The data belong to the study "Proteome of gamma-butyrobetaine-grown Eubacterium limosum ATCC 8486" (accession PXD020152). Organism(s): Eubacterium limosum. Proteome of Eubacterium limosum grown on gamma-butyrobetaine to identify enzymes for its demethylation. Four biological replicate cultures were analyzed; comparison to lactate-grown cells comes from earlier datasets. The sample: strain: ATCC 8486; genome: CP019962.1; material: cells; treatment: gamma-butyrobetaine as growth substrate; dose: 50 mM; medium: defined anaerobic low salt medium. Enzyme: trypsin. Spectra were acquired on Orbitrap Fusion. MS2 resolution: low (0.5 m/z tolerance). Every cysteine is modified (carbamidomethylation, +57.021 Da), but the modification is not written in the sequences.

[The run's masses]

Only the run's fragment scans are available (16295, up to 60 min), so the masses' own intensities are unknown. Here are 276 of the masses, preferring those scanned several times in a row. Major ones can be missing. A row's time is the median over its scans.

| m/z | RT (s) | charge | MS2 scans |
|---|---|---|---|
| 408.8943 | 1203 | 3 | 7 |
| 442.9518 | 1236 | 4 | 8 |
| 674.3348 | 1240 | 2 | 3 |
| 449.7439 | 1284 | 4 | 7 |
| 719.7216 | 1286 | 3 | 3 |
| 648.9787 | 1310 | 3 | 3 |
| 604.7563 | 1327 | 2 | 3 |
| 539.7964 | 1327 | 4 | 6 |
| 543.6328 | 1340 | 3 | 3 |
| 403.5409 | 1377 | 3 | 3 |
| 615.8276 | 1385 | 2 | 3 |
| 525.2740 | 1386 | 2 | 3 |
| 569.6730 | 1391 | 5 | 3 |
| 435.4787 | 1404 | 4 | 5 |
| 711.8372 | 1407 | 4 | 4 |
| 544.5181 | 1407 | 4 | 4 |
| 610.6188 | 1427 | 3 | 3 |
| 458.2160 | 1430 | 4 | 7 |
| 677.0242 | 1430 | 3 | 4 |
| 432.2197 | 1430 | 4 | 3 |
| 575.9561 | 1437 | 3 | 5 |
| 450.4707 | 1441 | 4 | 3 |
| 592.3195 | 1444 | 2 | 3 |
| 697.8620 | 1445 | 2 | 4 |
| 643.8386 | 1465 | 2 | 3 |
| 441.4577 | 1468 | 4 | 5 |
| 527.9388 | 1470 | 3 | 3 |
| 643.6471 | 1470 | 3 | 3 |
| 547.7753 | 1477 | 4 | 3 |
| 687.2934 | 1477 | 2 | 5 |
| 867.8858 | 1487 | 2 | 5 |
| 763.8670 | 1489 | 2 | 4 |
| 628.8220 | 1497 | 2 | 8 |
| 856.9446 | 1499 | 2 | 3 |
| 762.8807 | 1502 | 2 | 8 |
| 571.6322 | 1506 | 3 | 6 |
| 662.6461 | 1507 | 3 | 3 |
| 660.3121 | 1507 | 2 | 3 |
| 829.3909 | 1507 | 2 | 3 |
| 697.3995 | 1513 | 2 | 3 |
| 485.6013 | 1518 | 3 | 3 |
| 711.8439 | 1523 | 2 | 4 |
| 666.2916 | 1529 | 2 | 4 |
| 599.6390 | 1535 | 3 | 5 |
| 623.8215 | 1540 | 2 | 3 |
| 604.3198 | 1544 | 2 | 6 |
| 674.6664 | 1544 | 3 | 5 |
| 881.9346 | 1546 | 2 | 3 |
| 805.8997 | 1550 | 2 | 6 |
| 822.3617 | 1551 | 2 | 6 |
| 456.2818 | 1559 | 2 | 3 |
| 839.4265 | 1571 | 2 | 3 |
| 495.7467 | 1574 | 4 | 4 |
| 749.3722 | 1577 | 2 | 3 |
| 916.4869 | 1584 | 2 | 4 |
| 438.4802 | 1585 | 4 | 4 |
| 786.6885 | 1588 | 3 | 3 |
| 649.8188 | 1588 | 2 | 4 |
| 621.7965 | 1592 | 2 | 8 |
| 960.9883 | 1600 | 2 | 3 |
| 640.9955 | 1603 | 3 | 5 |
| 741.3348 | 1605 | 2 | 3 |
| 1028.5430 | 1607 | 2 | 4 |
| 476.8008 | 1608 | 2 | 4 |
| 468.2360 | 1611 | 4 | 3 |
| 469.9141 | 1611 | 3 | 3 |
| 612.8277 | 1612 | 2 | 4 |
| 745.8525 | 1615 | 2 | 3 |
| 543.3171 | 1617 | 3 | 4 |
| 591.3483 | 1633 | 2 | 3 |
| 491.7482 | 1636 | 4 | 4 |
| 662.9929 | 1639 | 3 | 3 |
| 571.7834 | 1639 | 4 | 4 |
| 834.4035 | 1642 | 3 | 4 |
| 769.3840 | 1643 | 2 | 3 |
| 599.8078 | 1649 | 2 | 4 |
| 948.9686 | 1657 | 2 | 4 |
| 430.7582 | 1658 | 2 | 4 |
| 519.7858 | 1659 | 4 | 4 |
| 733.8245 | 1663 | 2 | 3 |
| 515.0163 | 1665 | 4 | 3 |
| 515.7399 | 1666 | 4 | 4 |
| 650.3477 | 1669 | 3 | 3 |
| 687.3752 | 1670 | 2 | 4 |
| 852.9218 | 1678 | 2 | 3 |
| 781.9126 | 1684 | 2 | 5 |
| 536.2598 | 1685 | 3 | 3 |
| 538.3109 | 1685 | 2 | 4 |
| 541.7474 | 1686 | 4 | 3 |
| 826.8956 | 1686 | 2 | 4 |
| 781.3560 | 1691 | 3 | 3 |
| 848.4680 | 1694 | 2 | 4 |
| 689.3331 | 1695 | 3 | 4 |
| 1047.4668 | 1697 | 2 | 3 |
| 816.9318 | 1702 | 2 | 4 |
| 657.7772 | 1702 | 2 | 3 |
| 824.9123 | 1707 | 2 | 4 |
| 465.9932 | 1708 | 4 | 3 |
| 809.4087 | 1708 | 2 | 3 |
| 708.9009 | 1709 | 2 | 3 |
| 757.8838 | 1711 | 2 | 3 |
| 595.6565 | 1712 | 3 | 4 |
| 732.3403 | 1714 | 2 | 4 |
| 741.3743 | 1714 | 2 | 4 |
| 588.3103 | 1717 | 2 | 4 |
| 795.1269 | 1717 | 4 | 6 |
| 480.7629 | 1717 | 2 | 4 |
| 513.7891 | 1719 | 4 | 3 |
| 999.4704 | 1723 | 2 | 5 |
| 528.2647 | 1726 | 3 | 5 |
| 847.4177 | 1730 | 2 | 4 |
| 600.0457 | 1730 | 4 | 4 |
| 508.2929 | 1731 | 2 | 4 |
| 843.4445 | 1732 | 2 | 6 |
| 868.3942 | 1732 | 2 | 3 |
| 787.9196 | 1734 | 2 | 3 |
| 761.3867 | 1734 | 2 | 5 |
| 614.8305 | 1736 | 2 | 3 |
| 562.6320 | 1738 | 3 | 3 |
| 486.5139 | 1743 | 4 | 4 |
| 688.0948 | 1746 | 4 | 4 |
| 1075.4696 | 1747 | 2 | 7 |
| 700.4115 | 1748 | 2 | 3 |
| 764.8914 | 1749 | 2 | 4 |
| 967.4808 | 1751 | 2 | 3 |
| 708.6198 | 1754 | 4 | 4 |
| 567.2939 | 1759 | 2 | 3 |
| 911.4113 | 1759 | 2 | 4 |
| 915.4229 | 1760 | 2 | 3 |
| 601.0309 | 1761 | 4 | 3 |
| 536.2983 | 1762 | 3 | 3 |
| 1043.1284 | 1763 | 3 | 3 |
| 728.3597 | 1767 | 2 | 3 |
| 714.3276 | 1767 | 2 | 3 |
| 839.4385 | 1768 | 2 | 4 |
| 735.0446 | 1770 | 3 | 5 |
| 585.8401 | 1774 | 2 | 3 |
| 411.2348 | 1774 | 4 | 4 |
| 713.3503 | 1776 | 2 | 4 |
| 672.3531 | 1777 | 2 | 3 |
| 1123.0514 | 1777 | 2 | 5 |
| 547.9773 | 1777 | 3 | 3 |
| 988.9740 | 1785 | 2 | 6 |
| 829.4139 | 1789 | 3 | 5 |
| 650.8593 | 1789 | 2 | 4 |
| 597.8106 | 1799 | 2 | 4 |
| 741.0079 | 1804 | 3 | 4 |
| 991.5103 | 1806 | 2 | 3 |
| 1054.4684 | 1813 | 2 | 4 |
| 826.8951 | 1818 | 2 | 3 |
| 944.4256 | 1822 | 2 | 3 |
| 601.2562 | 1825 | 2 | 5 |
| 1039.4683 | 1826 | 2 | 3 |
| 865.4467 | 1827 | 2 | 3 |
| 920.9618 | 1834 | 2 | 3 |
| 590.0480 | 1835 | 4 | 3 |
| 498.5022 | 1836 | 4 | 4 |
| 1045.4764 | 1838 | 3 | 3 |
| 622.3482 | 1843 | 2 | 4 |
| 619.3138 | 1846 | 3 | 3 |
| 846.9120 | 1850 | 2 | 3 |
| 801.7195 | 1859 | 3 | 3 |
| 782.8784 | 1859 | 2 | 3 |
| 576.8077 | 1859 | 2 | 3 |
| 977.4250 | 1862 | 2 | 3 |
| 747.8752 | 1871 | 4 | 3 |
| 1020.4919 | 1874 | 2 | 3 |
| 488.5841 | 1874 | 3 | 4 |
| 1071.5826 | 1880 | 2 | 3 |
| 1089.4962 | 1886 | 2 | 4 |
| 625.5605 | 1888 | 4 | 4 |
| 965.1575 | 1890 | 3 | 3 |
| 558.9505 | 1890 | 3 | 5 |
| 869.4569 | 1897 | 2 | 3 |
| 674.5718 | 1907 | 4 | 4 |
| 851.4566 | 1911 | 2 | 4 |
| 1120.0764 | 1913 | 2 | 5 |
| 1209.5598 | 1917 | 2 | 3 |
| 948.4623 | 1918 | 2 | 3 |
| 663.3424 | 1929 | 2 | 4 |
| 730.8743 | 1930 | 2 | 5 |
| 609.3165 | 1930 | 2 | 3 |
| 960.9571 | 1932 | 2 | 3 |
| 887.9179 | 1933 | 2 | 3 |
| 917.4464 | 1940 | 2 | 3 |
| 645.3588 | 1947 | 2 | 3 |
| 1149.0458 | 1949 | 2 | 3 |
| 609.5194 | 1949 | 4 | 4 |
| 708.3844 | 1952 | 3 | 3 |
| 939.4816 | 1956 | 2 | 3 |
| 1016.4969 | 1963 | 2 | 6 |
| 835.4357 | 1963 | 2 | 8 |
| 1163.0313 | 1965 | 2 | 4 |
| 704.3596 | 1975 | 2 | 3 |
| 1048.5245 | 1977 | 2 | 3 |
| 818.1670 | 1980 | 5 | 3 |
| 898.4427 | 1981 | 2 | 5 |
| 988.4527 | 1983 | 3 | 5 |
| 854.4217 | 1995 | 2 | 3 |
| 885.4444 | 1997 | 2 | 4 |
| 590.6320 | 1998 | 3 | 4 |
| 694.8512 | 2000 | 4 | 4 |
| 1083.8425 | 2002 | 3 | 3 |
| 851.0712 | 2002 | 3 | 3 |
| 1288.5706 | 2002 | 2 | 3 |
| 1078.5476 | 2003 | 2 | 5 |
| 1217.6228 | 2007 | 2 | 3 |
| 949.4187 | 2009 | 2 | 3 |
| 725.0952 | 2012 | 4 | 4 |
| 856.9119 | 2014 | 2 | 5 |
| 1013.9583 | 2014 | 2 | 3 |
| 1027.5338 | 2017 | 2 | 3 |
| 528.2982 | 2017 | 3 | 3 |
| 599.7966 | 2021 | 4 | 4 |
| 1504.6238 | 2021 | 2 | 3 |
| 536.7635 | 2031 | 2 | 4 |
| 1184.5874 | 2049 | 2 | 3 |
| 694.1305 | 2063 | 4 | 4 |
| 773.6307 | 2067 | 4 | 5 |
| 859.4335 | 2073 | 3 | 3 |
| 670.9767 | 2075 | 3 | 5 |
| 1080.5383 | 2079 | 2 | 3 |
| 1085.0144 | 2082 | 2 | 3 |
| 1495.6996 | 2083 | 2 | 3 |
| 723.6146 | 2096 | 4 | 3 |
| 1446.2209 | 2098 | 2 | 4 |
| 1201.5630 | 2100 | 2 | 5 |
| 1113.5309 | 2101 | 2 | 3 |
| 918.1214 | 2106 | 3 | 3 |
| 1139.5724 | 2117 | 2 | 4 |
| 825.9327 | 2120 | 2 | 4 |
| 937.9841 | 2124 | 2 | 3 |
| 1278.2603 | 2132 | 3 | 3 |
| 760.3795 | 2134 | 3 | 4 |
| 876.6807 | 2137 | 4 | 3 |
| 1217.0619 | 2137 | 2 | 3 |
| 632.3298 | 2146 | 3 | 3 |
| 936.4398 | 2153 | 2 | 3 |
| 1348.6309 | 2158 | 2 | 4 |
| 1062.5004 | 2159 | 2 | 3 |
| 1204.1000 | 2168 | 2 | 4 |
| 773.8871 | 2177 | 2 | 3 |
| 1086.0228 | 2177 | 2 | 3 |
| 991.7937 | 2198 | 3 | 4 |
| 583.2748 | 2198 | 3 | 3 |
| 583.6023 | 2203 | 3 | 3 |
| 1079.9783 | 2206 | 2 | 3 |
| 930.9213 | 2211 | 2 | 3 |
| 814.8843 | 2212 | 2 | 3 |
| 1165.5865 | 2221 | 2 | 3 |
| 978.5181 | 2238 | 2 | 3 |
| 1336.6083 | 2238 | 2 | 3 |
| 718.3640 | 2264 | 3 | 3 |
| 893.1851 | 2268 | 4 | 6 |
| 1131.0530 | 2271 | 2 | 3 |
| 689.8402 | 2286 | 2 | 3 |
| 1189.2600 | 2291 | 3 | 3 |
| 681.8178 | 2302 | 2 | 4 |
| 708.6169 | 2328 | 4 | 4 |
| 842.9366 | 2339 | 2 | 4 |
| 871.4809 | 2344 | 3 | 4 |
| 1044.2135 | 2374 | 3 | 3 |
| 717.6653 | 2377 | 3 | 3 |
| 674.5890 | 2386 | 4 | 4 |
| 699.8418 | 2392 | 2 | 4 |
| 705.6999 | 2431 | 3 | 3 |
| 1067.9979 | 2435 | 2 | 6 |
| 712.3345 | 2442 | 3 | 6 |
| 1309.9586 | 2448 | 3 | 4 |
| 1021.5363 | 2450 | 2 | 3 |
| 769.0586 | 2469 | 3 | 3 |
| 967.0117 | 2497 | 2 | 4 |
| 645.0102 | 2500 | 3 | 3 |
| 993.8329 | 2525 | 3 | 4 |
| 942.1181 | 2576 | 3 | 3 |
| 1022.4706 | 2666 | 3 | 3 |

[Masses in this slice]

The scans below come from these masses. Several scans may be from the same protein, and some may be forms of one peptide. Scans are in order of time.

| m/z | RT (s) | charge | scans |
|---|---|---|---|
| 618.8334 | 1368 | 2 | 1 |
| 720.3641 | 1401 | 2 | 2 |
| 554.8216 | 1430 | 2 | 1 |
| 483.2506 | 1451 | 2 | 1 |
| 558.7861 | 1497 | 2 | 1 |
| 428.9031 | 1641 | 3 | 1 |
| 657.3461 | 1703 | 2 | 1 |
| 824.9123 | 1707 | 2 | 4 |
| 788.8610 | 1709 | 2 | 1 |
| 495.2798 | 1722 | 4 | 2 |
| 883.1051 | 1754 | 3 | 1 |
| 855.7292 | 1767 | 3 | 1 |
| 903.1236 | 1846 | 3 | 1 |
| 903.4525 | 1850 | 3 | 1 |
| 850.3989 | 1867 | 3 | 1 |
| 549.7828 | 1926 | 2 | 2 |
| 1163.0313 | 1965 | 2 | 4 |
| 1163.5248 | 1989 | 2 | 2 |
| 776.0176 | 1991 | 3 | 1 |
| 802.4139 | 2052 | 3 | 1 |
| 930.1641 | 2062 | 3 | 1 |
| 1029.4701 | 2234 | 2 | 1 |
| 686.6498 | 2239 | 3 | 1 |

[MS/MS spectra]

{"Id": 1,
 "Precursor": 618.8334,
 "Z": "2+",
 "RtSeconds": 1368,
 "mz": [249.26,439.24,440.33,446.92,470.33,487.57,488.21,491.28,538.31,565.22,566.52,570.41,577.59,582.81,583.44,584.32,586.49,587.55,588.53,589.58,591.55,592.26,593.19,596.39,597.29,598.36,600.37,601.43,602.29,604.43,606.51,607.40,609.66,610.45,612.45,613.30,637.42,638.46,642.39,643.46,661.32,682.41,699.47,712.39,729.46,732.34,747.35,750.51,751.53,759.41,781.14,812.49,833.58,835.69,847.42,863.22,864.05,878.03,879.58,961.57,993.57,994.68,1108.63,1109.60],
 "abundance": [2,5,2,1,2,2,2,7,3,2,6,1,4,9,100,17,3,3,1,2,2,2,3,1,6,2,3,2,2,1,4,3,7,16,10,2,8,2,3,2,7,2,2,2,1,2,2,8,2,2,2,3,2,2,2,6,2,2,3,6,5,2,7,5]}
What it could be:
#1 KDNEIVVYTR (prob. 99%)
Source protein: XRE family transcriptional regulator (B2M23_19735, A0AAC9W501)
Ion assignments:
- 439.24: y3
- 538.31: y4
- 583.44: b5-NH3
- 584.32: b5-NH3+i
- 600.37: b5
- 637.42: y5
- 638.46: y5+i
- 699.47: b6
- 750.51: y6
- 751.53: y6+i
- 879.58: y7
- 961.57: b8
- 993.57: y8
- 994.68: y8+i
- 1108.63: y9
- 1109.60: y9+i

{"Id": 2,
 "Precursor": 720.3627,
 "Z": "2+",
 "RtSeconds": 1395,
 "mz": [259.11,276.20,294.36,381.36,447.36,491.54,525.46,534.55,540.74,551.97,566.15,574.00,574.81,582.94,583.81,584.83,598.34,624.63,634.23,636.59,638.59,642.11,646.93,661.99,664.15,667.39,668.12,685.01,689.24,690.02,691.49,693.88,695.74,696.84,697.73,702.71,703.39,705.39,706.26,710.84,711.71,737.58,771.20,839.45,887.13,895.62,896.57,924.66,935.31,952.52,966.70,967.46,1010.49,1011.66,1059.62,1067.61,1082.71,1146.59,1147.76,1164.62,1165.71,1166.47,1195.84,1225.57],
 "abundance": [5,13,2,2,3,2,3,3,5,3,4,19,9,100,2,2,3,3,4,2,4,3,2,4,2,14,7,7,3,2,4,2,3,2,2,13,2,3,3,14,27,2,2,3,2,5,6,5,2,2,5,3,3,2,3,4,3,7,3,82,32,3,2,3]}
What it could be:
#1 FQPTEDKVNSFK (prob. 99%)
Source protein: Nitroreductase (B2M23_12485, A0AAC9W3Q5)
Ion assignments:
- 259.11: b2-NH3
- 276.20: b2
- 294.36: y2
- 381.36: y3
- 574.00: b10(2+) or y10-H2O(2+)
- 582.94: y10(2+)
- 705.39: y6-NH3
- 711.71: p-H2O(2+)
- 1059.62: b9
- 1067.61: y9
- 1164.62: y10
- 1165.71: y10+i

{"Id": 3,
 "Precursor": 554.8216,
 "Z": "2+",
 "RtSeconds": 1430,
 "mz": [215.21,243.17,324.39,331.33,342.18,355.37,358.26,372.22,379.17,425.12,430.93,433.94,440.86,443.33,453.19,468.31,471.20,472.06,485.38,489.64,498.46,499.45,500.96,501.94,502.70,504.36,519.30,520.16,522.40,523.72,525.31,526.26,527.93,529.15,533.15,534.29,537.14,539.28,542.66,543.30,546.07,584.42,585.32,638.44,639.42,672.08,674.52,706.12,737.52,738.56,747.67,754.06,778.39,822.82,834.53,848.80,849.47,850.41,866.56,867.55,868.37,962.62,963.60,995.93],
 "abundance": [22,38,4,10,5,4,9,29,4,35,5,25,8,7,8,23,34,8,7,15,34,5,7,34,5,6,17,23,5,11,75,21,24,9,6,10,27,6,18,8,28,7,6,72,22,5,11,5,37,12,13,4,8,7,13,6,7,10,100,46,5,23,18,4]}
What it could be:
#1 IEEVIGHAIK (prob. 99%)
Source protein: Nitroreductase (B2M23_12485, A0AAC9W3Q5)
Ion assignments:
- 215.21: a2
- 243.17: b2
- 331.33: y3
- 372.22: b3
- 433.94: y8(2+)
- 443.33: a4
- 453.19: b4-H2O
- 468.31: y4
- 471.20: b4
- 472.06: b4+i
- 498.46: y9(2+)
- 525.31: y5
- 526.26: y5+i
- 546.07: p-H2O(2+)
- 584.42: b5
- 638.44: y6
- 639.42: y6+i
- 737.52: y7
- 738.56: y7+i
- 778.39: b7
- 849.47: b8
- 866.56: y8
- 867.55: y8+i
- 962.62: b9

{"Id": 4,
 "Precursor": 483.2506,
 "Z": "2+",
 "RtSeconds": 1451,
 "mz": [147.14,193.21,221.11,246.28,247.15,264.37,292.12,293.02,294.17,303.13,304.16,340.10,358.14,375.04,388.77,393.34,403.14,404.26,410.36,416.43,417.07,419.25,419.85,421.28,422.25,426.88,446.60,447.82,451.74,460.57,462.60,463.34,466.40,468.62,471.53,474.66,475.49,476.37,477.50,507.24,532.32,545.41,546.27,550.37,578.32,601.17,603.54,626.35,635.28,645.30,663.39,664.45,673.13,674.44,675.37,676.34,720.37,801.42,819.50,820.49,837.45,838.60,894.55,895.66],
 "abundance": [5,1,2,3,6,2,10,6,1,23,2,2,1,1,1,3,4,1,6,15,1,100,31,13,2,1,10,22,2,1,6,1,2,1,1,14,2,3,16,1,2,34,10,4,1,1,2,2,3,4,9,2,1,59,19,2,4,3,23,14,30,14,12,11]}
What it could be:
#1 AGYEELGVK (prob. 99%)
Source protein: XRE family transcriptional regulator (B2M23_19735, A0AAC9W501)
Ion assignments:
- 147.14: y1
- 246.28: y2
- 292.12: b3
- 303.13: y3
- 393.34: a4
- 403.14: b4-H2O
- 404.26: b4-H2O+i
- 416.43: y4
- 419.25: y7(2+)
- 421.28: b4
- 422.25: b4+i
- 447.82: y8(2+)
- 474.66: p-H2O(2+)
- 532.32: b5-H2O
- 545.41: y5
- 546.27: y5+i
- 550.37: b5
- 645.30: b6-H2O
- 663.39: b6
- 664.45: b6+i
- 674.44: y6
- 675.37: y6+i
- 720.37: b7
- 801.42: b8-H2O
- 819.50: b8
- 837.45: y7
- 838.60: y7+i
- 894.55: y8

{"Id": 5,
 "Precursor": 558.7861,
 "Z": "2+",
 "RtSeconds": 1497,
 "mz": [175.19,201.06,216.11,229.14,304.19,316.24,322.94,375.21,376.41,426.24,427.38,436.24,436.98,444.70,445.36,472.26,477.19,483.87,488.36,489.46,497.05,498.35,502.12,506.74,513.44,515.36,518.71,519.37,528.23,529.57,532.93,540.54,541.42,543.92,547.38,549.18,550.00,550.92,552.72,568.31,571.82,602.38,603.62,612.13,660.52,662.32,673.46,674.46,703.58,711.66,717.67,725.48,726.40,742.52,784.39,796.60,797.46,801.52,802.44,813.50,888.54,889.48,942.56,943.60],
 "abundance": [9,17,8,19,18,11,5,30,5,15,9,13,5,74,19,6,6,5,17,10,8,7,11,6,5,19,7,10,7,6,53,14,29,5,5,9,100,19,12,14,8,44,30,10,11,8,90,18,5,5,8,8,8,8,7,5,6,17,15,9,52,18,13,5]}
What it could be:
#1 N(+0.98)LSQANLAER (prob. 90%)
Source protein: XRE family transcriptional regulator (B2M23_19735, A0AAC9W501)
Ion assignments:
- 175.19: y1
- 229.14: b2
- 304.19: y2
- 316.24: b3
- 375.21: y3
- 376.41: y3+i
- 426.24: b4-H2O
- 444.70: y8(2+)
- 488.36: y4
- 498.35: b5-NH3
- 515.36: b5
- 550.00: p-H2O(2+)
- 602.38: y5
- 673.46: y6
- 674.46: y6+i
- 725.48: b7-NH3
- 742.52: b7
- 784.39: y7-NH3
- 796.60: b8-NH3
- 801.52: y7
- 813.50: b8
- 888.54: y8
- 889.48: y8+i
- 942.56: b9
- 943.60: b9+i

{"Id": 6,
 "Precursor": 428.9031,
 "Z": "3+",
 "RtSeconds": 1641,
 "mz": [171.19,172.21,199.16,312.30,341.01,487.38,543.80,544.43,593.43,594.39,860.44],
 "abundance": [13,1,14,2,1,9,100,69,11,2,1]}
What it could be:
#1 VVLLFGEQHDK (prob. 90%)
Source protein: Nitroreductase (B2M23_12485, A0AAC9W3Q5)
Ion assignments:
- 171.19: a2
- 199.16: b2
- 312.30: b3
- 487.38: y8(2+)
- 543.80: y9(2+)
- 593.43: y10(2+)
- 860.44: y7

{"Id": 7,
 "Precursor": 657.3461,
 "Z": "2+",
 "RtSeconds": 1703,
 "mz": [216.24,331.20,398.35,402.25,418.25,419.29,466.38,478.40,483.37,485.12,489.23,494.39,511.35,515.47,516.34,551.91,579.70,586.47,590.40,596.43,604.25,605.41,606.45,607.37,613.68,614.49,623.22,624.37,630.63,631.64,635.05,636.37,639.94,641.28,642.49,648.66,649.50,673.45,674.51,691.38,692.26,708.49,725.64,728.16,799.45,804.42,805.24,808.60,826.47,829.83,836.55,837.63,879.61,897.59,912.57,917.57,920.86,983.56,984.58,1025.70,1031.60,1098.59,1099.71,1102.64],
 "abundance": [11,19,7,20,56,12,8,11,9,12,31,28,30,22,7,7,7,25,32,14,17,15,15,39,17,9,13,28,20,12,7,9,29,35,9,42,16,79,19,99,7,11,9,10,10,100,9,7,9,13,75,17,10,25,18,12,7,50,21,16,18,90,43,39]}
What it could be:
#1 SKDFYSAILNR (prob. 99%)
Source protein: Nitroreductase (B2M23_12485, A0AAC9W3Q5)
Ion assignments:
- 216.24: b2
- 331.20: b3
- 402.25: y3
- 478.40: b4
- 515.47: y4
- 516.34: y4+i
- 586.47: y5
- 623.22: b5-H2O
- 624.37: b5-NH3
- 641.28: b5
- 648.66: p-H2O(2+)
- 673.45: y6
- 674.51: y6+i
- 799.45: b7
- 836.55: y7
- 837.63: y7+i
- 912.57: b8
- 983.56: y8
- 984.58: y8+i
- 1025.70: b9
- 1098.59: y9
- 1099.71: y9+i

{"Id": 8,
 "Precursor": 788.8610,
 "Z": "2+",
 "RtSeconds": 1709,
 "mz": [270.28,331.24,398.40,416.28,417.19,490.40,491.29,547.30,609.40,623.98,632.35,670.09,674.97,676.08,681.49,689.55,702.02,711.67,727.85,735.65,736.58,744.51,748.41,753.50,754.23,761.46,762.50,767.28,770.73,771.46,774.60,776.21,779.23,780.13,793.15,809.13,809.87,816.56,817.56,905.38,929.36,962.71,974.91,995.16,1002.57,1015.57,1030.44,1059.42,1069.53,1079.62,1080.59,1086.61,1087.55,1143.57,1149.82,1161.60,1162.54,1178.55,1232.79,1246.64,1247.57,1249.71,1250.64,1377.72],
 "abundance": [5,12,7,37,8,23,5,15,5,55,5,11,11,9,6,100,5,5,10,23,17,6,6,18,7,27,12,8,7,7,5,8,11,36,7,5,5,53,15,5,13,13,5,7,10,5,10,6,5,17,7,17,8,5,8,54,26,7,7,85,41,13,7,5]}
What it could be:
#1 AQMPFGEPTAMPGDK (prob. 99%)
Source protein: Nitroreductase (B2M23_12485, A0AAC9W3Q5)
Ion assignments:
- 331.24: b3
- 398.40: y4-H2O
- 416.28: y4
- 417.19: y4+i
- 547.30: y5
- 623.98: y12(2+)
- 632.35: b6
- 689.55: y13(2+)
- 753.50: y14(2+)
- 761.46: b7
- 762.50: b7+i
- 780.13: p-H2O(2+)
- 816.56: y8
- 817.56: y8+i
- 1002.57: y10
- 1030.44: b10
- 1143.57: b11-H2O
- 1161.60: b11
- 1162.54: b11+i
- 1246.64: y12
- 1247.57: y12+i
- 1377.72: y13

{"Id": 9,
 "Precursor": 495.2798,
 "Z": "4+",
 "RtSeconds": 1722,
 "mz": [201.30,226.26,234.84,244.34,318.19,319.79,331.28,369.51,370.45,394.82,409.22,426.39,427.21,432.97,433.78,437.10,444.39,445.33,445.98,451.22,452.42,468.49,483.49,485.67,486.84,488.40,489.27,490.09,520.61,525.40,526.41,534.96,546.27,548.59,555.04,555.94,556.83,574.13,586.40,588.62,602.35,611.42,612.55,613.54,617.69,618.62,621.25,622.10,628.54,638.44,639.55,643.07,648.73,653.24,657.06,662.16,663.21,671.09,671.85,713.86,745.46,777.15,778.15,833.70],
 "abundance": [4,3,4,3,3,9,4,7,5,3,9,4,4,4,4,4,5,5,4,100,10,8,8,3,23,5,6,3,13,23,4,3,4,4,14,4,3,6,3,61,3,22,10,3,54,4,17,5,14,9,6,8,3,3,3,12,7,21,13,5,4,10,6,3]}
Compared with scan 3, this peptide measures about 869.46 Da heavier. The peaks in common include that scan's y3, y4, y5 and y6.
What it could be:
#1 KSPISDNKIEEVIGHAIK (prob. 99%)
Source protein: Nitroreductase (B2M23_12485, A0AAC9W3Q5)
Ion assignments:
- 319.79: y6(2+)
- 331.28: y3
- 426.39: b4
- 451.22: y12(3+)
- 468.49: y4
- 525.40: y5
- 526.41: y5+i
- 555.04: y10(2+)
- 588.62: y16(3+)
- 611.42: b6-NH3 or b17(3+)
- 617.69: y17(3+)
- 628.54: b6
- 638.44: y6
- 662.16: b12-H2O(2+)
- 671.09: b12(2+)
- 777.15: y14(2+)
- 833.70: y15(2+)

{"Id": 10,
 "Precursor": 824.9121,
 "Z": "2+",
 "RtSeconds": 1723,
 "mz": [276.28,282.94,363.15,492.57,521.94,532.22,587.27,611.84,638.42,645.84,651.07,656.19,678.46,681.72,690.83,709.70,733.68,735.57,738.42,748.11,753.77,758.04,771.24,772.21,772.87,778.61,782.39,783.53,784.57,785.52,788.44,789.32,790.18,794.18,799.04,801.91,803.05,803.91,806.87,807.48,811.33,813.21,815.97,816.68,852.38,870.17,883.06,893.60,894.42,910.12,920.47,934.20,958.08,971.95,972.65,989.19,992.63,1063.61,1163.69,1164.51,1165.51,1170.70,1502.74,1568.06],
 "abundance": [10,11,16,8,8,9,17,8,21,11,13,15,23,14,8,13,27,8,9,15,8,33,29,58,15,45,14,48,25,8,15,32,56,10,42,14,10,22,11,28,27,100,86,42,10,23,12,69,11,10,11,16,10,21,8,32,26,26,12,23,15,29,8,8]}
What it could be:
#1 LGVSQTAVSQWETDK (prob. 99%)
Source protein: XRE family transcriptional regulator (B2M23_19735, A0AAC9W501)
Ion assignments:
- 363.15: y3
- 492.57: y4
- 678.46: y5
- 738.42: b8-H2O
- 788.44: y6-H2O
- 815.97: p-H2O(2+)
- 893.60: y7
- 894.42: y7+i
- 992.63: y8
- 1063.61: y9
- 1164.51: y10
- 1165.51: y10+i
- 1502.74: b14

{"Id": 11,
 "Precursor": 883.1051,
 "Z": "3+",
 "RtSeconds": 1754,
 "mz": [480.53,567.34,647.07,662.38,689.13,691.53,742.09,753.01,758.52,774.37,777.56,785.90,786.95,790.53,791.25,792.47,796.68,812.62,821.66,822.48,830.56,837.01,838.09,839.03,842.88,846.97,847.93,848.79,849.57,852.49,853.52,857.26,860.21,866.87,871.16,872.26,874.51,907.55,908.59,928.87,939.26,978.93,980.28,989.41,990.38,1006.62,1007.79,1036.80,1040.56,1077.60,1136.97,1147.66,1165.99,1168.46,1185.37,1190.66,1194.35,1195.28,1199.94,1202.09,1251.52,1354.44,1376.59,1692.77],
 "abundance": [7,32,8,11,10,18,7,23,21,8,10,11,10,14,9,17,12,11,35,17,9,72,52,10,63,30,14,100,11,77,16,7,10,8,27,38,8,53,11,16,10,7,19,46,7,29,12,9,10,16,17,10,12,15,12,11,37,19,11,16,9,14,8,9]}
What it could be: unassigned

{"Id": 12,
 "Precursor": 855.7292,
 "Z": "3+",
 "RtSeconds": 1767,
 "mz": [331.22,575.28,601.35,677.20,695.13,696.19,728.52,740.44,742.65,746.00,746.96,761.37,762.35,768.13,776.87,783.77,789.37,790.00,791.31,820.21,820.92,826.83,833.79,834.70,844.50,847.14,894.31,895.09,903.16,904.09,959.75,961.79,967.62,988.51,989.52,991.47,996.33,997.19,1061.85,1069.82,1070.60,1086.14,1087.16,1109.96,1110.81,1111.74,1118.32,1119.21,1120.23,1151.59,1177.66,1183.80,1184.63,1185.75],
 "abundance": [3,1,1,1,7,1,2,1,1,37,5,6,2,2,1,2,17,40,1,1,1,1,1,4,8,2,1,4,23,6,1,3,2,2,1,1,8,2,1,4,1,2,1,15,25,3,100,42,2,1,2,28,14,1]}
Relative to scan 8, this peptide measures about 988.46 Da heavier. Recurring here: scan 8's b3 and b7. Shifted by that mass, divided by the ion's charge: scan 8's y12(2+) to 1118.32 (y20(2+) here), y13(2+) to 1183.80 (y21(2+) here).
What it could be:
#1 AQMPFGEPTAM(+15.99)PGDKDFQPLSER (prob. 99%)
Source protein: Nitroreductase (B2M23_12485, A0AAC9W3Q5)
Ion assignments:
- 331.22: b3
- 695.13: y12(2+)
- 746.00: y20(3+)
- 761.37: b7
- 762.35: b7+i
- 789.37: y21(3+)
- 903.16: y16(2+)
- 967.62: y17(2+)
- 996.33: y18(2+)
- 1069.82: y19(2+)
- 1109.96: y20-NH3(2+)
- 1118.32: y20(2+)
- 1183.80: y21(2+)

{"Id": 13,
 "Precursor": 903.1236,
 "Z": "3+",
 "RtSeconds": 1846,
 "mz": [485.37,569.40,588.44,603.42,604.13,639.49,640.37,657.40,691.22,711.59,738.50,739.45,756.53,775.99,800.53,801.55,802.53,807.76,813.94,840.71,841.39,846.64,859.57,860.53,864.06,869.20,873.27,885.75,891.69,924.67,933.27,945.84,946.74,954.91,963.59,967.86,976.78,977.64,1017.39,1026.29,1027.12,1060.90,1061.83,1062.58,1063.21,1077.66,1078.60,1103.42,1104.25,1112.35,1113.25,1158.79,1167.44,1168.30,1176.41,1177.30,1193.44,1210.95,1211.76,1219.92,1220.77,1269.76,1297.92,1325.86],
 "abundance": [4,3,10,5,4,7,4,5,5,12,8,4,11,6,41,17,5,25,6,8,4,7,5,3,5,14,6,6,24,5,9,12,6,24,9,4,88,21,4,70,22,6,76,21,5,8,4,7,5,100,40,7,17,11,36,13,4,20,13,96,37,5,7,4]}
What it could be:
#1 LGVSQTAVSQWETDKNYPDINTIK (prob. 99%)
Source protein: XRE family transcriptional regulator (B2M23_19735, A0AAC9W501)
Ion assignments:
- 485.37: b5
- 588.44: y5
- 603.42: y10(2+)
- 657.40: b7
- 711.59: y12(2+)
- 738.50: b8-H2O
- 756.53: b8
- 775.99: y13(2+)
- 800.53: y7
- 801.55: y7+i
- 869.20: y14(2+)
- 933.27: y15(2+)
- 954.91: b17(2+)
- 963.59: y8
- 976.78: y16(2+)
- 1026.29: y17(2+)
- 1061.83: y18(2+)
- 1077.66: y9
- 1078.60: y9+i
- 1112.35: y19(2+)
- 1176.41: y20(2+)
- 1219.92: y21(2+)
- 1297.92: y23(2+)

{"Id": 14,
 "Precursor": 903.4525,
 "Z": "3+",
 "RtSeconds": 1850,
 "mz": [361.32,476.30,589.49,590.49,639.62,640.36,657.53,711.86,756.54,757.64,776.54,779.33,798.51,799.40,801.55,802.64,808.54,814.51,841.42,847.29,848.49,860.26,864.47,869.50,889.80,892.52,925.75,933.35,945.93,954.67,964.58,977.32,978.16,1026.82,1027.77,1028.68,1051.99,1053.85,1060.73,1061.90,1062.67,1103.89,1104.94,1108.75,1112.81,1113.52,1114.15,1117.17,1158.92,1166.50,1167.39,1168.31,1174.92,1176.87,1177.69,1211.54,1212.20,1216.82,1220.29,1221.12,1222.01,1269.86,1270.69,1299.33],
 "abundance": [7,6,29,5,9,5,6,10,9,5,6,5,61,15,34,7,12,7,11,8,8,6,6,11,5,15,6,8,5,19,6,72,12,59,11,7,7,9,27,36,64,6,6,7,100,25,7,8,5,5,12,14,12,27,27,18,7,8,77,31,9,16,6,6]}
Compared with scan 13, the neutral mass is about 0.99 Da heavier. The peaks in common include scan 13's b17(2+), y12(2+), y14(2+), y15(2+), y18(2+), y19(2+), y20(2+) and y21(2+).
What it could be:
#1 LGVSQTAVSQWETDKNYPDIN(+0.98)TIK (prob. 98%)
Source protein: XRE family transcriptional regulator (B2M23_19735, A0AAC9W501)
Ion assignments:
- 361.32: y3
- 476.30: y4
- 589.49: y5
- 590.49: y5+i
- 640.36: b7-NH3
- 657.53: b7
- 711.86: y12(2+)
- 756.54: b8
- 757.64: b8+i
- 776.54: y13(2+)
- 801.55: y7
- 802.64: y7+i
- 869.50: y14(2+)
- 933.35: y15(2+)
- 954.67: b17(2+)
- 964.58: y8
- 977.32: y16(2+)
- 1026.82: y17(2+)
- 1060.73: b19(2+)
- 1061.90: y18(2+)
- 1112.81: y19(2+)
- 1117.17: b20(2+)
- 1174.92: b21(2+)
- 1176.87: y20(2+)
- 1220.29: y21(2+)
- 1269.86: y22(2+)

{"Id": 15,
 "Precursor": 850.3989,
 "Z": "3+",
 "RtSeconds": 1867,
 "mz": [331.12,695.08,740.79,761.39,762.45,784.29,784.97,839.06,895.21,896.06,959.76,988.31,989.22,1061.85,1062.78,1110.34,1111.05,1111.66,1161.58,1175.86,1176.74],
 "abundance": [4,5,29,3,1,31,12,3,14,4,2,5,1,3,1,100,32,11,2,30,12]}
Compared with scan 12, this peptide measures about 15.99 Da lighter. Shared peaks include that scan's b3, b7 and y12(2+). Moved by the same mass, divided by the ion's charge: scan 12's y16(2+) to 895.21, y17(2+) to 959.76, y18(2+) to 988.31, y19(2+) to 1061.85, y20(2+) to 1110.34.
What it could be:
#1 AQMPFGEPTAMPGDKDFQPLSER (prob. 90%)
Source protein: Nitroreductase (B2M23_12485, A0AAC9W3Q5)
Ion assignments:
- 331.12: b3
- 695.08: y12(2+)
- 740.79: y20(3+)
- 761.39: b7
- 762.45: b7+i
- 784.29: y21(3+)
- 895.21: y16(2+)
- 959.76: y17(2+)
- 988.31: y18(2+)
- 1061.85: y19(2+)
- 1110.34: y20(2+)
- 1161.58: b11
- 1175.86: y21(2+)

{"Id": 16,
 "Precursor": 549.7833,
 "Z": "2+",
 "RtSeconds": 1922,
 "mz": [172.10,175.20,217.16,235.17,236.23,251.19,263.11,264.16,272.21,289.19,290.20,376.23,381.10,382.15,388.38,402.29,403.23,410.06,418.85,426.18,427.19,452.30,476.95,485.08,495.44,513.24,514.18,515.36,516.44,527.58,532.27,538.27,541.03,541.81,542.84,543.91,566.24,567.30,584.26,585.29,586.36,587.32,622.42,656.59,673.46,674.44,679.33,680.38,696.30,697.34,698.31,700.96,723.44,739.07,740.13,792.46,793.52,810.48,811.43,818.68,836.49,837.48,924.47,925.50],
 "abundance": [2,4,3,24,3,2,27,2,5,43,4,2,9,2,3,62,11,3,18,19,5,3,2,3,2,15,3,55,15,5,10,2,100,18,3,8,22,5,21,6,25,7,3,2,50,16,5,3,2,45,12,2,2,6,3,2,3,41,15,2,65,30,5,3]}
Relative to scan 7, this peptide measures about 215.13 Da lighter. The peaks in common include scan 7's y3, y4, y5, y6 and y7. Moved by the same mass: scan 7's b4 to 263.11 (b2 here), b5 to 426.18 (b3 here), b7 to 584.26 (b5 here), b8 to 697.34 (b6 here), b9 to 810.48 (b7 here).
What it could be:
#1 DFYSAILNR (prob. 99%)
Source protein: Nitroreductase (B2M23_12485, A0AAC9W3Q5)
Ion assignments:
- 175.20: y1
- 235.17: a2
- 263.11: b2
- 272.21: y2-NH3
- 289.19: y2
- 402.29: y3
- 403.23: y3+i
- 418.85: y7(2+)
- 426.18: b3
- 427.19: b3+i
- 513.24: b4
- 514.18: b4+i
- 515.36: y4
- 516.44: y4+i
- 541.03: p-H2O(2+)
- 566.24: b5-H2O
- 567.30: b5-H2O+i
- 584.26: b5
- 585.29: b5+i
- 586.36: y5
- 587.32: y5+i
- 673.46: y6
- 674.44: y6+i
- 679.33: b6-H2O
- 697.34: b6
- 698.31: b6+i
- 792.46: b7-H2O
- 810.48: b7
- 811.43: b7+i
- 836.49: y7
- 837.48: y7+i
- 924.47: b8
- 925.50: b8+i

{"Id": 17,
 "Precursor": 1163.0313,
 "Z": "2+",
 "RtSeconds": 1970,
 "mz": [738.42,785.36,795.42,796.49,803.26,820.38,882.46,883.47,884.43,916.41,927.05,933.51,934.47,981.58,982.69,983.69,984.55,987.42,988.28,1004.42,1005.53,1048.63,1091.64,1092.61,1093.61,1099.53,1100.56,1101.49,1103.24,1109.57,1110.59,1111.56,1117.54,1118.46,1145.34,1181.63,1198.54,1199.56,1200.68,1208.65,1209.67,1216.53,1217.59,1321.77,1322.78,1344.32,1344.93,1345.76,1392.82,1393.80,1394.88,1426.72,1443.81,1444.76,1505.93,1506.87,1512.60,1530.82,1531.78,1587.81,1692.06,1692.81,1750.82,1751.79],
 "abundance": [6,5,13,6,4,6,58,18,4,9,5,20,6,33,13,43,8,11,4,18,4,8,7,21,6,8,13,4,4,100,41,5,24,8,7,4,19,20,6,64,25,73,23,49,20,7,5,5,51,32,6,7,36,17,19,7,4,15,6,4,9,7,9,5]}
What it could be:
#1 DNCEDGEIALVQVSGYDAEIK (prob. 99%)
Source protein: XRE family transcriptional regulator (B2M23_19735, A0AAC9W501)
Ion assignments:
- 738.42: y6
- 795.42: y7
- 796.49: y7+i
- 803.26: b7-NH3
- 820.38: b7
- 882.46: y8
- 883.47: y8+i
- 916.41: b8-NH3
- 933.51: b8
- 934.47: b8+i
- 981.58: y9
- 982.69: y9+i
- 987.42: b9-NH3
- 988.28: b9-NH3+i
- 1004.42: b9
- 1005.53: b9+i
- 1048.63: y19(2+)
- 1091.64: y10-H2O
- 1092.61: y10-NH3
- 1093.61: y10-NH3+i
- 1099.53: b10-H2O
- 1100.56: b10-NH3
- 1101.49: b10-NH3+i
- 1109.57: y10
- 1110.59: y10+i
- 1117.54: b10
- 1118.46: b10+i
- 1198.54: b11-H2O
- 1199.56: b11-NH3
- 1200.68: b11-NH3+i
- 1208.65: y11
- 1209.67: y11+i
- 1216.53: b11
- 1217.59: b11+i
- 1321.77: y12
- 1322.78: y12+i
- 1392.82: y13
- 1393.80: y13+i
- 1426.72: b13-NH3
- 1443.81: b13
- 1444.76: b13+i
- 1505.93: y14
- 1506.87: y14+i
- 1530.82: b14
- 1531.78: b14+i
- 1587.81: b15
- 1692.06: y16
- 1750.82: b16
- 1751.79: b16+i

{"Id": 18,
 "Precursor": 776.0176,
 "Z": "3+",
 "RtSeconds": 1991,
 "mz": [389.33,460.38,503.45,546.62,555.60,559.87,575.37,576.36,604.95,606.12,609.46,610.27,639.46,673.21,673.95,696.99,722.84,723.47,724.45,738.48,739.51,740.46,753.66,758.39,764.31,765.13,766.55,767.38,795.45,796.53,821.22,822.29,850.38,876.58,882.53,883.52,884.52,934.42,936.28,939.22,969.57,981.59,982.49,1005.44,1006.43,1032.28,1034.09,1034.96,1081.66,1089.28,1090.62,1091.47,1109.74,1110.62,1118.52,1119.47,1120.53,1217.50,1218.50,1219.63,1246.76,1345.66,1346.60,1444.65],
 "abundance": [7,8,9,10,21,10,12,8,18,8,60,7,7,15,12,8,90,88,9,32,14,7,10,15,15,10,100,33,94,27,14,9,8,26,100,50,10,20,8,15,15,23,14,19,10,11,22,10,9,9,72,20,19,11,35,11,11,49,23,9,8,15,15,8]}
Against scan 17, this peptide measures about 0.98 Da heavier. The peaks in common include that scan's y6, y7, y8, y9 and y10.
What it could be:
#1 DN(+0.98)CEDGEIALVQVSGYDAEIK (prob. 90%)
Source protein: XRE family transcriptional regulator (B2M23_19735, A0AAC9W501)
Ion assignments:
- 389.33: y3
- 460.38: y4
- 503.45: b9(2+)
- 555.60: y10(2+)
- 559.87: b10(2+)
- 575.37: y5
- 604.95: y11(2+)
- 609.46: b11(2+)
- 696.99: y13(2+)
- 722.84: b13(2+)
- 738.48: y6
- 739.51: y6+i
- 753.66: y14(2+)
- 766.55: b14(2+)
- 795.45: y7
- 796.53: y7+i
- 821.22: b7
- 822.29: b7+i
- 876.58: b16(2+)
- 882.53: y8
- 883.52: y8+i
- 934.42: b8
- 969.57: b18(2+)
- 981.59: y9
- 982.49: y9+i
- 1005.44: b9
- 1006.43: b9+i
- 1034.09: b19(2+)
- 1081.66: b20-H2O(2+)
- 1090.62: b20(2+)
- 1109.74: y10
- 1110.62: y10+i
- 1118.52: b10
- 1119.47: b10+i
- 1217.50: b11
- 1218.50: b11+i
- 1345.66: b12
- 1346.60: b12+i
- 1444.65: b13

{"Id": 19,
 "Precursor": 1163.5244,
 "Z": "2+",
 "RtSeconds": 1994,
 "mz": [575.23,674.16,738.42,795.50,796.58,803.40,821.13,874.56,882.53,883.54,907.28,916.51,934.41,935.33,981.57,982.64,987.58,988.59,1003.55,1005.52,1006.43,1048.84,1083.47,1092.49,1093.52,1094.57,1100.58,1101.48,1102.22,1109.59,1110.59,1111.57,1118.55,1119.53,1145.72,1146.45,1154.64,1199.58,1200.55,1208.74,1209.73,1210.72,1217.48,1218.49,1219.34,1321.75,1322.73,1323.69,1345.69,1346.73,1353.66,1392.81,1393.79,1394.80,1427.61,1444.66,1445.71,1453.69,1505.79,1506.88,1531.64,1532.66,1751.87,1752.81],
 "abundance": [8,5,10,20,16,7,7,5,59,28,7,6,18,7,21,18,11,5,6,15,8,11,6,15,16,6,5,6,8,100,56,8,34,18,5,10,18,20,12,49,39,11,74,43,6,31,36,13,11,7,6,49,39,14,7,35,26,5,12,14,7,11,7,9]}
Same neutral mass as scan 18, at another charge and at about the same time. Shared peaks include scan 18's b12, b13, y5, y6, y7, y8, y9 and y10.
What it could be:
#1 DN(+0.98)CEDGEIALVQVSGYDAEIK (prob. 85%)
#2 something unlisted (prob. 15%)
Source protein: XRE family transcriptional regulator (B2M23_19735, A0AAC9W501)
Ion assignments:
- 575.23: y5
- 674.16: b6-H2O
- 738.42: y6
- 795.50: y7
- 803.40: b7-H2O
- 882.53: y8
- 883.54: y8+i
- 916.51: b8-H2O
- 934.41: b8
- 935.33: b8+i
- 981.57: y9
- 1005.52: b9
- 1006.43: b9+i
- 1048.84: y19(2+)
- 1100.58: b10-H2O
- 1101.48: b10-NH3
- 1109.59: y10
- 1110.59: y10+i
- 1118.55: b10
- 1119.53: b10+i
- 1154.64: p-H2O(2+)
- 1199.58: b11-H2O
- 1208.74: y11
- 1209.73: y11+i
- 1217.48: b11
- 1218.49: b11+i
- 1321.75: y12
- 1345.69: b12
- 1346.73: b12+i
- 1392.81: y13
- 1393.79: y13+i
- 1427.61: b13-NH3
- 1444.66: b13
- 1445.71: b13+i
- 1505.79: y14
- 1506.88: y14+i
- 1531.64: b14
- 1751.87: b16
- 1752.81: b16+i

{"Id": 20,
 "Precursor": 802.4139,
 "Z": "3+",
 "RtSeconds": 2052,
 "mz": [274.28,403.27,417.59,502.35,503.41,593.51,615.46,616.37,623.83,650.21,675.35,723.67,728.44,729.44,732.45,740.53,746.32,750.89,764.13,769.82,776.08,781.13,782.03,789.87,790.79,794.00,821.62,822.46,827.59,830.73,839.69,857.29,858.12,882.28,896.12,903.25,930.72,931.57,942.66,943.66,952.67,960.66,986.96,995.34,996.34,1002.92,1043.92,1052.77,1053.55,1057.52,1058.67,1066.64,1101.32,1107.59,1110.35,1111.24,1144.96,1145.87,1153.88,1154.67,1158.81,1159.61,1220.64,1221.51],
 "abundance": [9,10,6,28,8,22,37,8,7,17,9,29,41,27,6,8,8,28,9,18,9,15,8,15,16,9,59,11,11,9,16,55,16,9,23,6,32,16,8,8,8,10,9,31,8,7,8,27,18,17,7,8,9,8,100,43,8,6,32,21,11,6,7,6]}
What it could be:
#1 VSDDEM(+15.99)APVFLKDDVLIVEVR (prob. 99%)
Source protein: XRE family transcriptional regulator (B2M23_19735, A0AAC9W501)
Ion assignments:
- 274.28: y2
- 403.27: y3
- 502.35: y4
- 503.41: y4+i
- 593.51: y10(2+)
- 615.46: y5
- 616.37: y5+i
- 650.21: y11(2+)
- 728.44: y6
- 732.45: b13(2+)
- 740.53: y19(3+)
- 746.32: b7-H2O
- 764.13: b7 or y13-H2O(2+)
- 789.87: b14(2+)
- 821.62: y14(2+)
- 827.59: y7
- 839.69: b15(2+)
- 857.29: y15(2+)
- 896.12: b16(2+)
- 930.72: y16(2+)
- 942.66: y8
- 952.67: b17(2+)
- 995.34: y17(2+)
- 1052.77: y18(2+)
- 1057.52: y9
- 1058.67: y9+i
- 1066.64: b19(2+)
- 1110.35: y19(2+)
- 1153.88: y20(2+)
- 1220.64: b11
- 1221.51: b11+i

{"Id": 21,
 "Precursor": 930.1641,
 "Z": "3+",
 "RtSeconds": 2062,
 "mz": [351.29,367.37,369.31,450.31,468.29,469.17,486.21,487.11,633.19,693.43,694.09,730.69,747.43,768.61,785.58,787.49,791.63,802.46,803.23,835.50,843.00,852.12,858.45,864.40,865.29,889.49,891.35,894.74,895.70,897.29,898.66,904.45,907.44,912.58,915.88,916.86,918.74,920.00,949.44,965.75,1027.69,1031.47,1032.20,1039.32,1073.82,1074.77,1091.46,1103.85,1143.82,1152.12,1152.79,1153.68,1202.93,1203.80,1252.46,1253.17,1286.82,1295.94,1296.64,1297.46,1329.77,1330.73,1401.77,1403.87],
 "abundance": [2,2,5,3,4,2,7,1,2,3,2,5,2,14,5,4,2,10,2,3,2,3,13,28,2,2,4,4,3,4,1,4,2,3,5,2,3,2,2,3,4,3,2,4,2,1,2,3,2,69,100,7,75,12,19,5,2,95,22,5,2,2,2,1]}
What it could be:
#1 VVSVTPEFVQENPVHVEIPEGIELK (prob. 99%)
Source protein: Anaerobic sulfite reductase subunit A (B2M23_16110, A0AAC9W4B2)
Ion assignments:
- 468.29: b5-H2O
- 486.21: b5
- 487.11: b5+i
- 768.61: y20(3+)
- 785.58: y7
- 787.49: y14(2+)
- 802.46: y21(3+)
- 852.12: y15(2+)
- 858.45: y23-H2O(3+) or y23-NH3(3+)
- 864.40: y23(3+)
- 965.75: y17(2+)
- 1027.69: y9
- 1039.32: y18(2+)
- 1103.85: y19(2+)
- 1152.12: y20(2+)
- 1202.93: y21(2+)
- 1252.46: y22(2+)
- 1295.94: y23(2+)
- 1329.77: b12
- 1330.73: b12+i

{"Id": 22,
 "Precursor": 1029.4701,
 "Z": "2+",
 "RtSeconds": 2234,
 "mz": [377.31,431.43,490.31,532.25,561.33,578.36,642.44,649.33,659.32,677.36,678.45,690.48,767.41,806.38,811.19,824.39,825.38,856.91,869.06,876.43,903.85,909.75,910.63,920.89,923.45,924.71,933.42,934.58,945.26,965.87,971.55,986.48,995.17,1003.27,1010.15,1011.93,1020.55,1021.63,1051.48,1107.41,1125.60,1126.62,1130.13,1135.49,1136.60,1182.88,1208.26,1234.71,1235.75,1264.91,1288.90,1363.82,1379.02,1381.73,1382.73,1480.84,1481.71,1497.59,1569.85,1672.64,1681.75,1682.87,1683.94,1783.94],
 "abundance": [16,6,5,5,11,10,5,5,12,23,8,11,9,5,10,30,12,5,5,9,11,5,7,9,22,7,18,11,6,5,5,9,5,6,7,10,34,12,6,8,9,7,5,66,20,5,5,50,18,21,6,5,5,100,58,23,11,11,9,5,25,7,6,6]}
What it could be:
#1 ADEDFVFVDSGWEALTEK (prob. 99%)
Source protein: Anaerobic sulfite reductase subunit A (B2M23_16110, A0AAC9W4B2)
Ion assignments:
- 377.31: y3
- 431.43: b4
- 490.31: y4
- 561.33: y5
- 578.36: b5
- 649.33: a6
- 659.32: b6-H2O
- 677.36: b6
- 678.45: b6+i
- 690.48: y6
- 806.38: b7-H2O
- 824.39: b7
- 825.38: b7+i
- 876.43: y7
- 923.45: b8
- 933.42: y8
- 934.58: y8+i
- 1107.41: b10-H2O
- 1125.60: b10
- 1126.62: b10+i
- 1135.49: y10
- 1136.60: y10+i
- 1234.71: y11
- 1235.75: y11+i
- 1363.82: y12-H2O
- 1381.73: y12
- 1382.73: y12+i
- 1480.84: y13
- 1481.71: y13+i
- 1497.59: b13
- 1681.75: b15
- 1682.87: b15+i

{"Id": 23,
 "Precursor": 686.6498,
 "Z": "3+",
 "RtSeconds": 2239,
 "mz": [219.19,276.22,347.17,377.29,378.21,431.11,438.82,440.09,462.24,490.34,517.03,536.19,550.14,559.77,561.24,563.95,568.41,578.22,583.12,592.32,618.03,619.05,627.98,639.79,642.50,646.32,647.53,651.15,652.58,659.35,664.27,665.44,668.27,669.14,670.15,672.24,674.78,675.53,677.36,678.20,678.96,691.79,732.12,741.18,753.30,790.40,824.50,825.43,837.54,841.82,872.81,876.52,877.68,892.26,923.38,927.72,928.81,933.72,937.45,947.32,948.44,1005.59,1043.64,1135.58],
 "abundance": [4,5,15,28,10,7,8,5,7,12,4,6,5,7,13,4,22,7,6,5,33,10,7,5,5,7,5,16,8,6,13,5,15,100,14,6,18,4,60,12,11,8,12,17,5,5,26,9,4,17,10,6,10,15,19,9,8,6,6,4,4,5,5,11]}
Same neutral mass as scan 22, in a different charge state and at about the same time. Recurring here: scan 22's b5, b6, b7, b8, y3, y4, y7 and y10.
What it could be:
#1 ADEDFVFVDSGWEALTEK (prob. 99%)
Source protein: Anaerobic sulfite reductase subunit A (B2M23_16110, A0AAC9W4B2)
Ion assignments:
- 276.22: y2
- 377.29: y3
- 378.21: y3+i
- 431.11: b4
- 438.82: y7(2+)
- 490.34: y4
- 561.24: y5 or b5-NH3
- 568.41: y10(2+)
- 578.22: b5
- 618.03: y11(2+)
- 659.35: b6-H2O
- 677.36: b6
- 678.20: b6+i
- 732.12: y13-H2O(2+)
- 741.18: y13(2+)
- 824.50: b7
- 825.43: b7+i
- 841.82: b15(2+)
- 876.52: y7
- 892.26: b16(2+)
- 923.38: b8
- 927.72: y16-H2O(2+)
- 1135.58: y10

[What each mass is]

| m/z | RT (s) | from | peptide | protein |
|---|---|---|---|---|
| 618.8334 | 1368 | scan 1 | KDNEIVVYTR | XRE family transcriptional regulator (A0AAC9W501) |
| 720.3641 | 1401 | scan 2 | FQPTEDKVNSFK | Nitroreductase (A0AAC9W3Q5) |
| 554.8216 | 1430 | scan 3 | IEEVIGHAIK | Nitroreductase (A0AAC9W3Q5) |
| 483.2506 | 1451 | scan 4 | AGYEELGVK | XRE family transcriptional regulator (A0AAC9W501) |
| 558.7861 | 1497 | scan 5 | N(+0.98)LSQANLAER | XRE family transcriptional regulator (A0AAC9W501) |
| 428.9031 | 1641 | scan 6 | VVLLFGEQHDK | Nitroreductase (A0AAC9W3Q5) |
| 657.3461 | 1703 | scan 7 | SKDFYSAILNR | Nitroreductase (A0AAC9W3Q5) |
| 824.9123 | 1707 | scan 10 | LGVSQTAVSQWETDK | XRE family transcriptional regulator (A0AAC9W501) |
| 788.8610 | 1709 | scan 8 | AQMPFGEPTAMPGDK | Nitroreductase (A0AAC9W3Q5) |
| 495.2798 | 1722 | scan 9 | KSPISDNKIEEVIGHAIK | Nitroreductase (A0AAC9W3Q5) |
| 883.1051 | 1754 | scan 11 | unknown | - |
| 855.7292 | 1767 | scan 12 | AQMPFGEPTAM(+15.99)PGDKDFQPLSER | Nitroreductase (A0AAC9W3Q5) |
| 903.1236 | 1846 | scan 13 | LGVSQTAVSQWETDKNYPDINTIK | XRE family transcriptional regulator (A0AAC9W501) |
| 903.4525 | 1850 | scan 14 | LGVSQTAVSQWETDKNYPDIN(+0.98)TIK | XRE family transcriptional regulator (A0AAC9W501) |
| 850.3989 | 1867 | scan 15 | AQMPFGEPTAMPGDKDFQPLSER | Nitroreductase (A0AAC9W3Q5) |
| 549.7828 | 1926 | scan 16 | DFYSAILNR | Nitroreductase (A0AAC9W3Q5) |
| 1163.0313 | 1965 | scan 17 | DNCEDGEIALVQVSGYDAEIK | XRE family transcriptional regulator (A0AAC9W501) |
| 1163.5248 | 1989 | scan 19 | DN(+0.98)CEDGEIALVQVSGYDAEIK | XRE family transcriptional regulator (A0AAC9W501) |
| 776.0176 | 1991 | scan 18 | DN(+0.98)CEDGEIALVQVSGYDAEIK | XRE family transcriptional regulator (A0AAC9W501) |
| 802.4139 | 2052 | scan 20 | VSDDEM(+15.99)APVFLKDDVLIVEVR | XRE family transcriptional regulator (A0AAC9W501) |
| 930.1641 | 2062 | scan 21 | VVSVTPEFVQENPVHVEIPEGIELK | Anaerobic sulfite reductase subunit A (A0AAC9W4B2) |
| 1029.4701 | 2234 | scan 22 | ADEDFVFVDSGWEALTEK | Anaerobic sulfite reductase subunit A (A0AAC9W4B2) |
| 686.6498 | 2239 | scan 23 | ADEDFVFVDSGWEALTEK | Anaerobic sulfite reductase subunit A (A0AAC9W4B2) |

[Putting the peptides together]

- Scans 1, 4, 5, 10, 13, 14, 17, 18, 19 and 20: 7 peptides of XRE family transcriptional regulator (B2M23_19735, A0AAC9W501). These scans cover residues 12-45, 68-77, 91-99 and 112-153 of its 197 residues.
- Scans 2, 3, 6, 7, 8, 9, 12, 15 and 16: 8 peptides of Nitroreductase (B2M23_12485, A0AAC9W3Q5). These scans cover residues 2-12, 21-38, 51-61, 79-90 and 172-194 of its 199 residues.
- Scans 21, 22 and 23: 2 peptides of Anaerobic sulfite reductase subunit A (B2M23_16110, A0AAC9W4B2). These scans cover residues 160-177 and 184-208 of its 341 residues.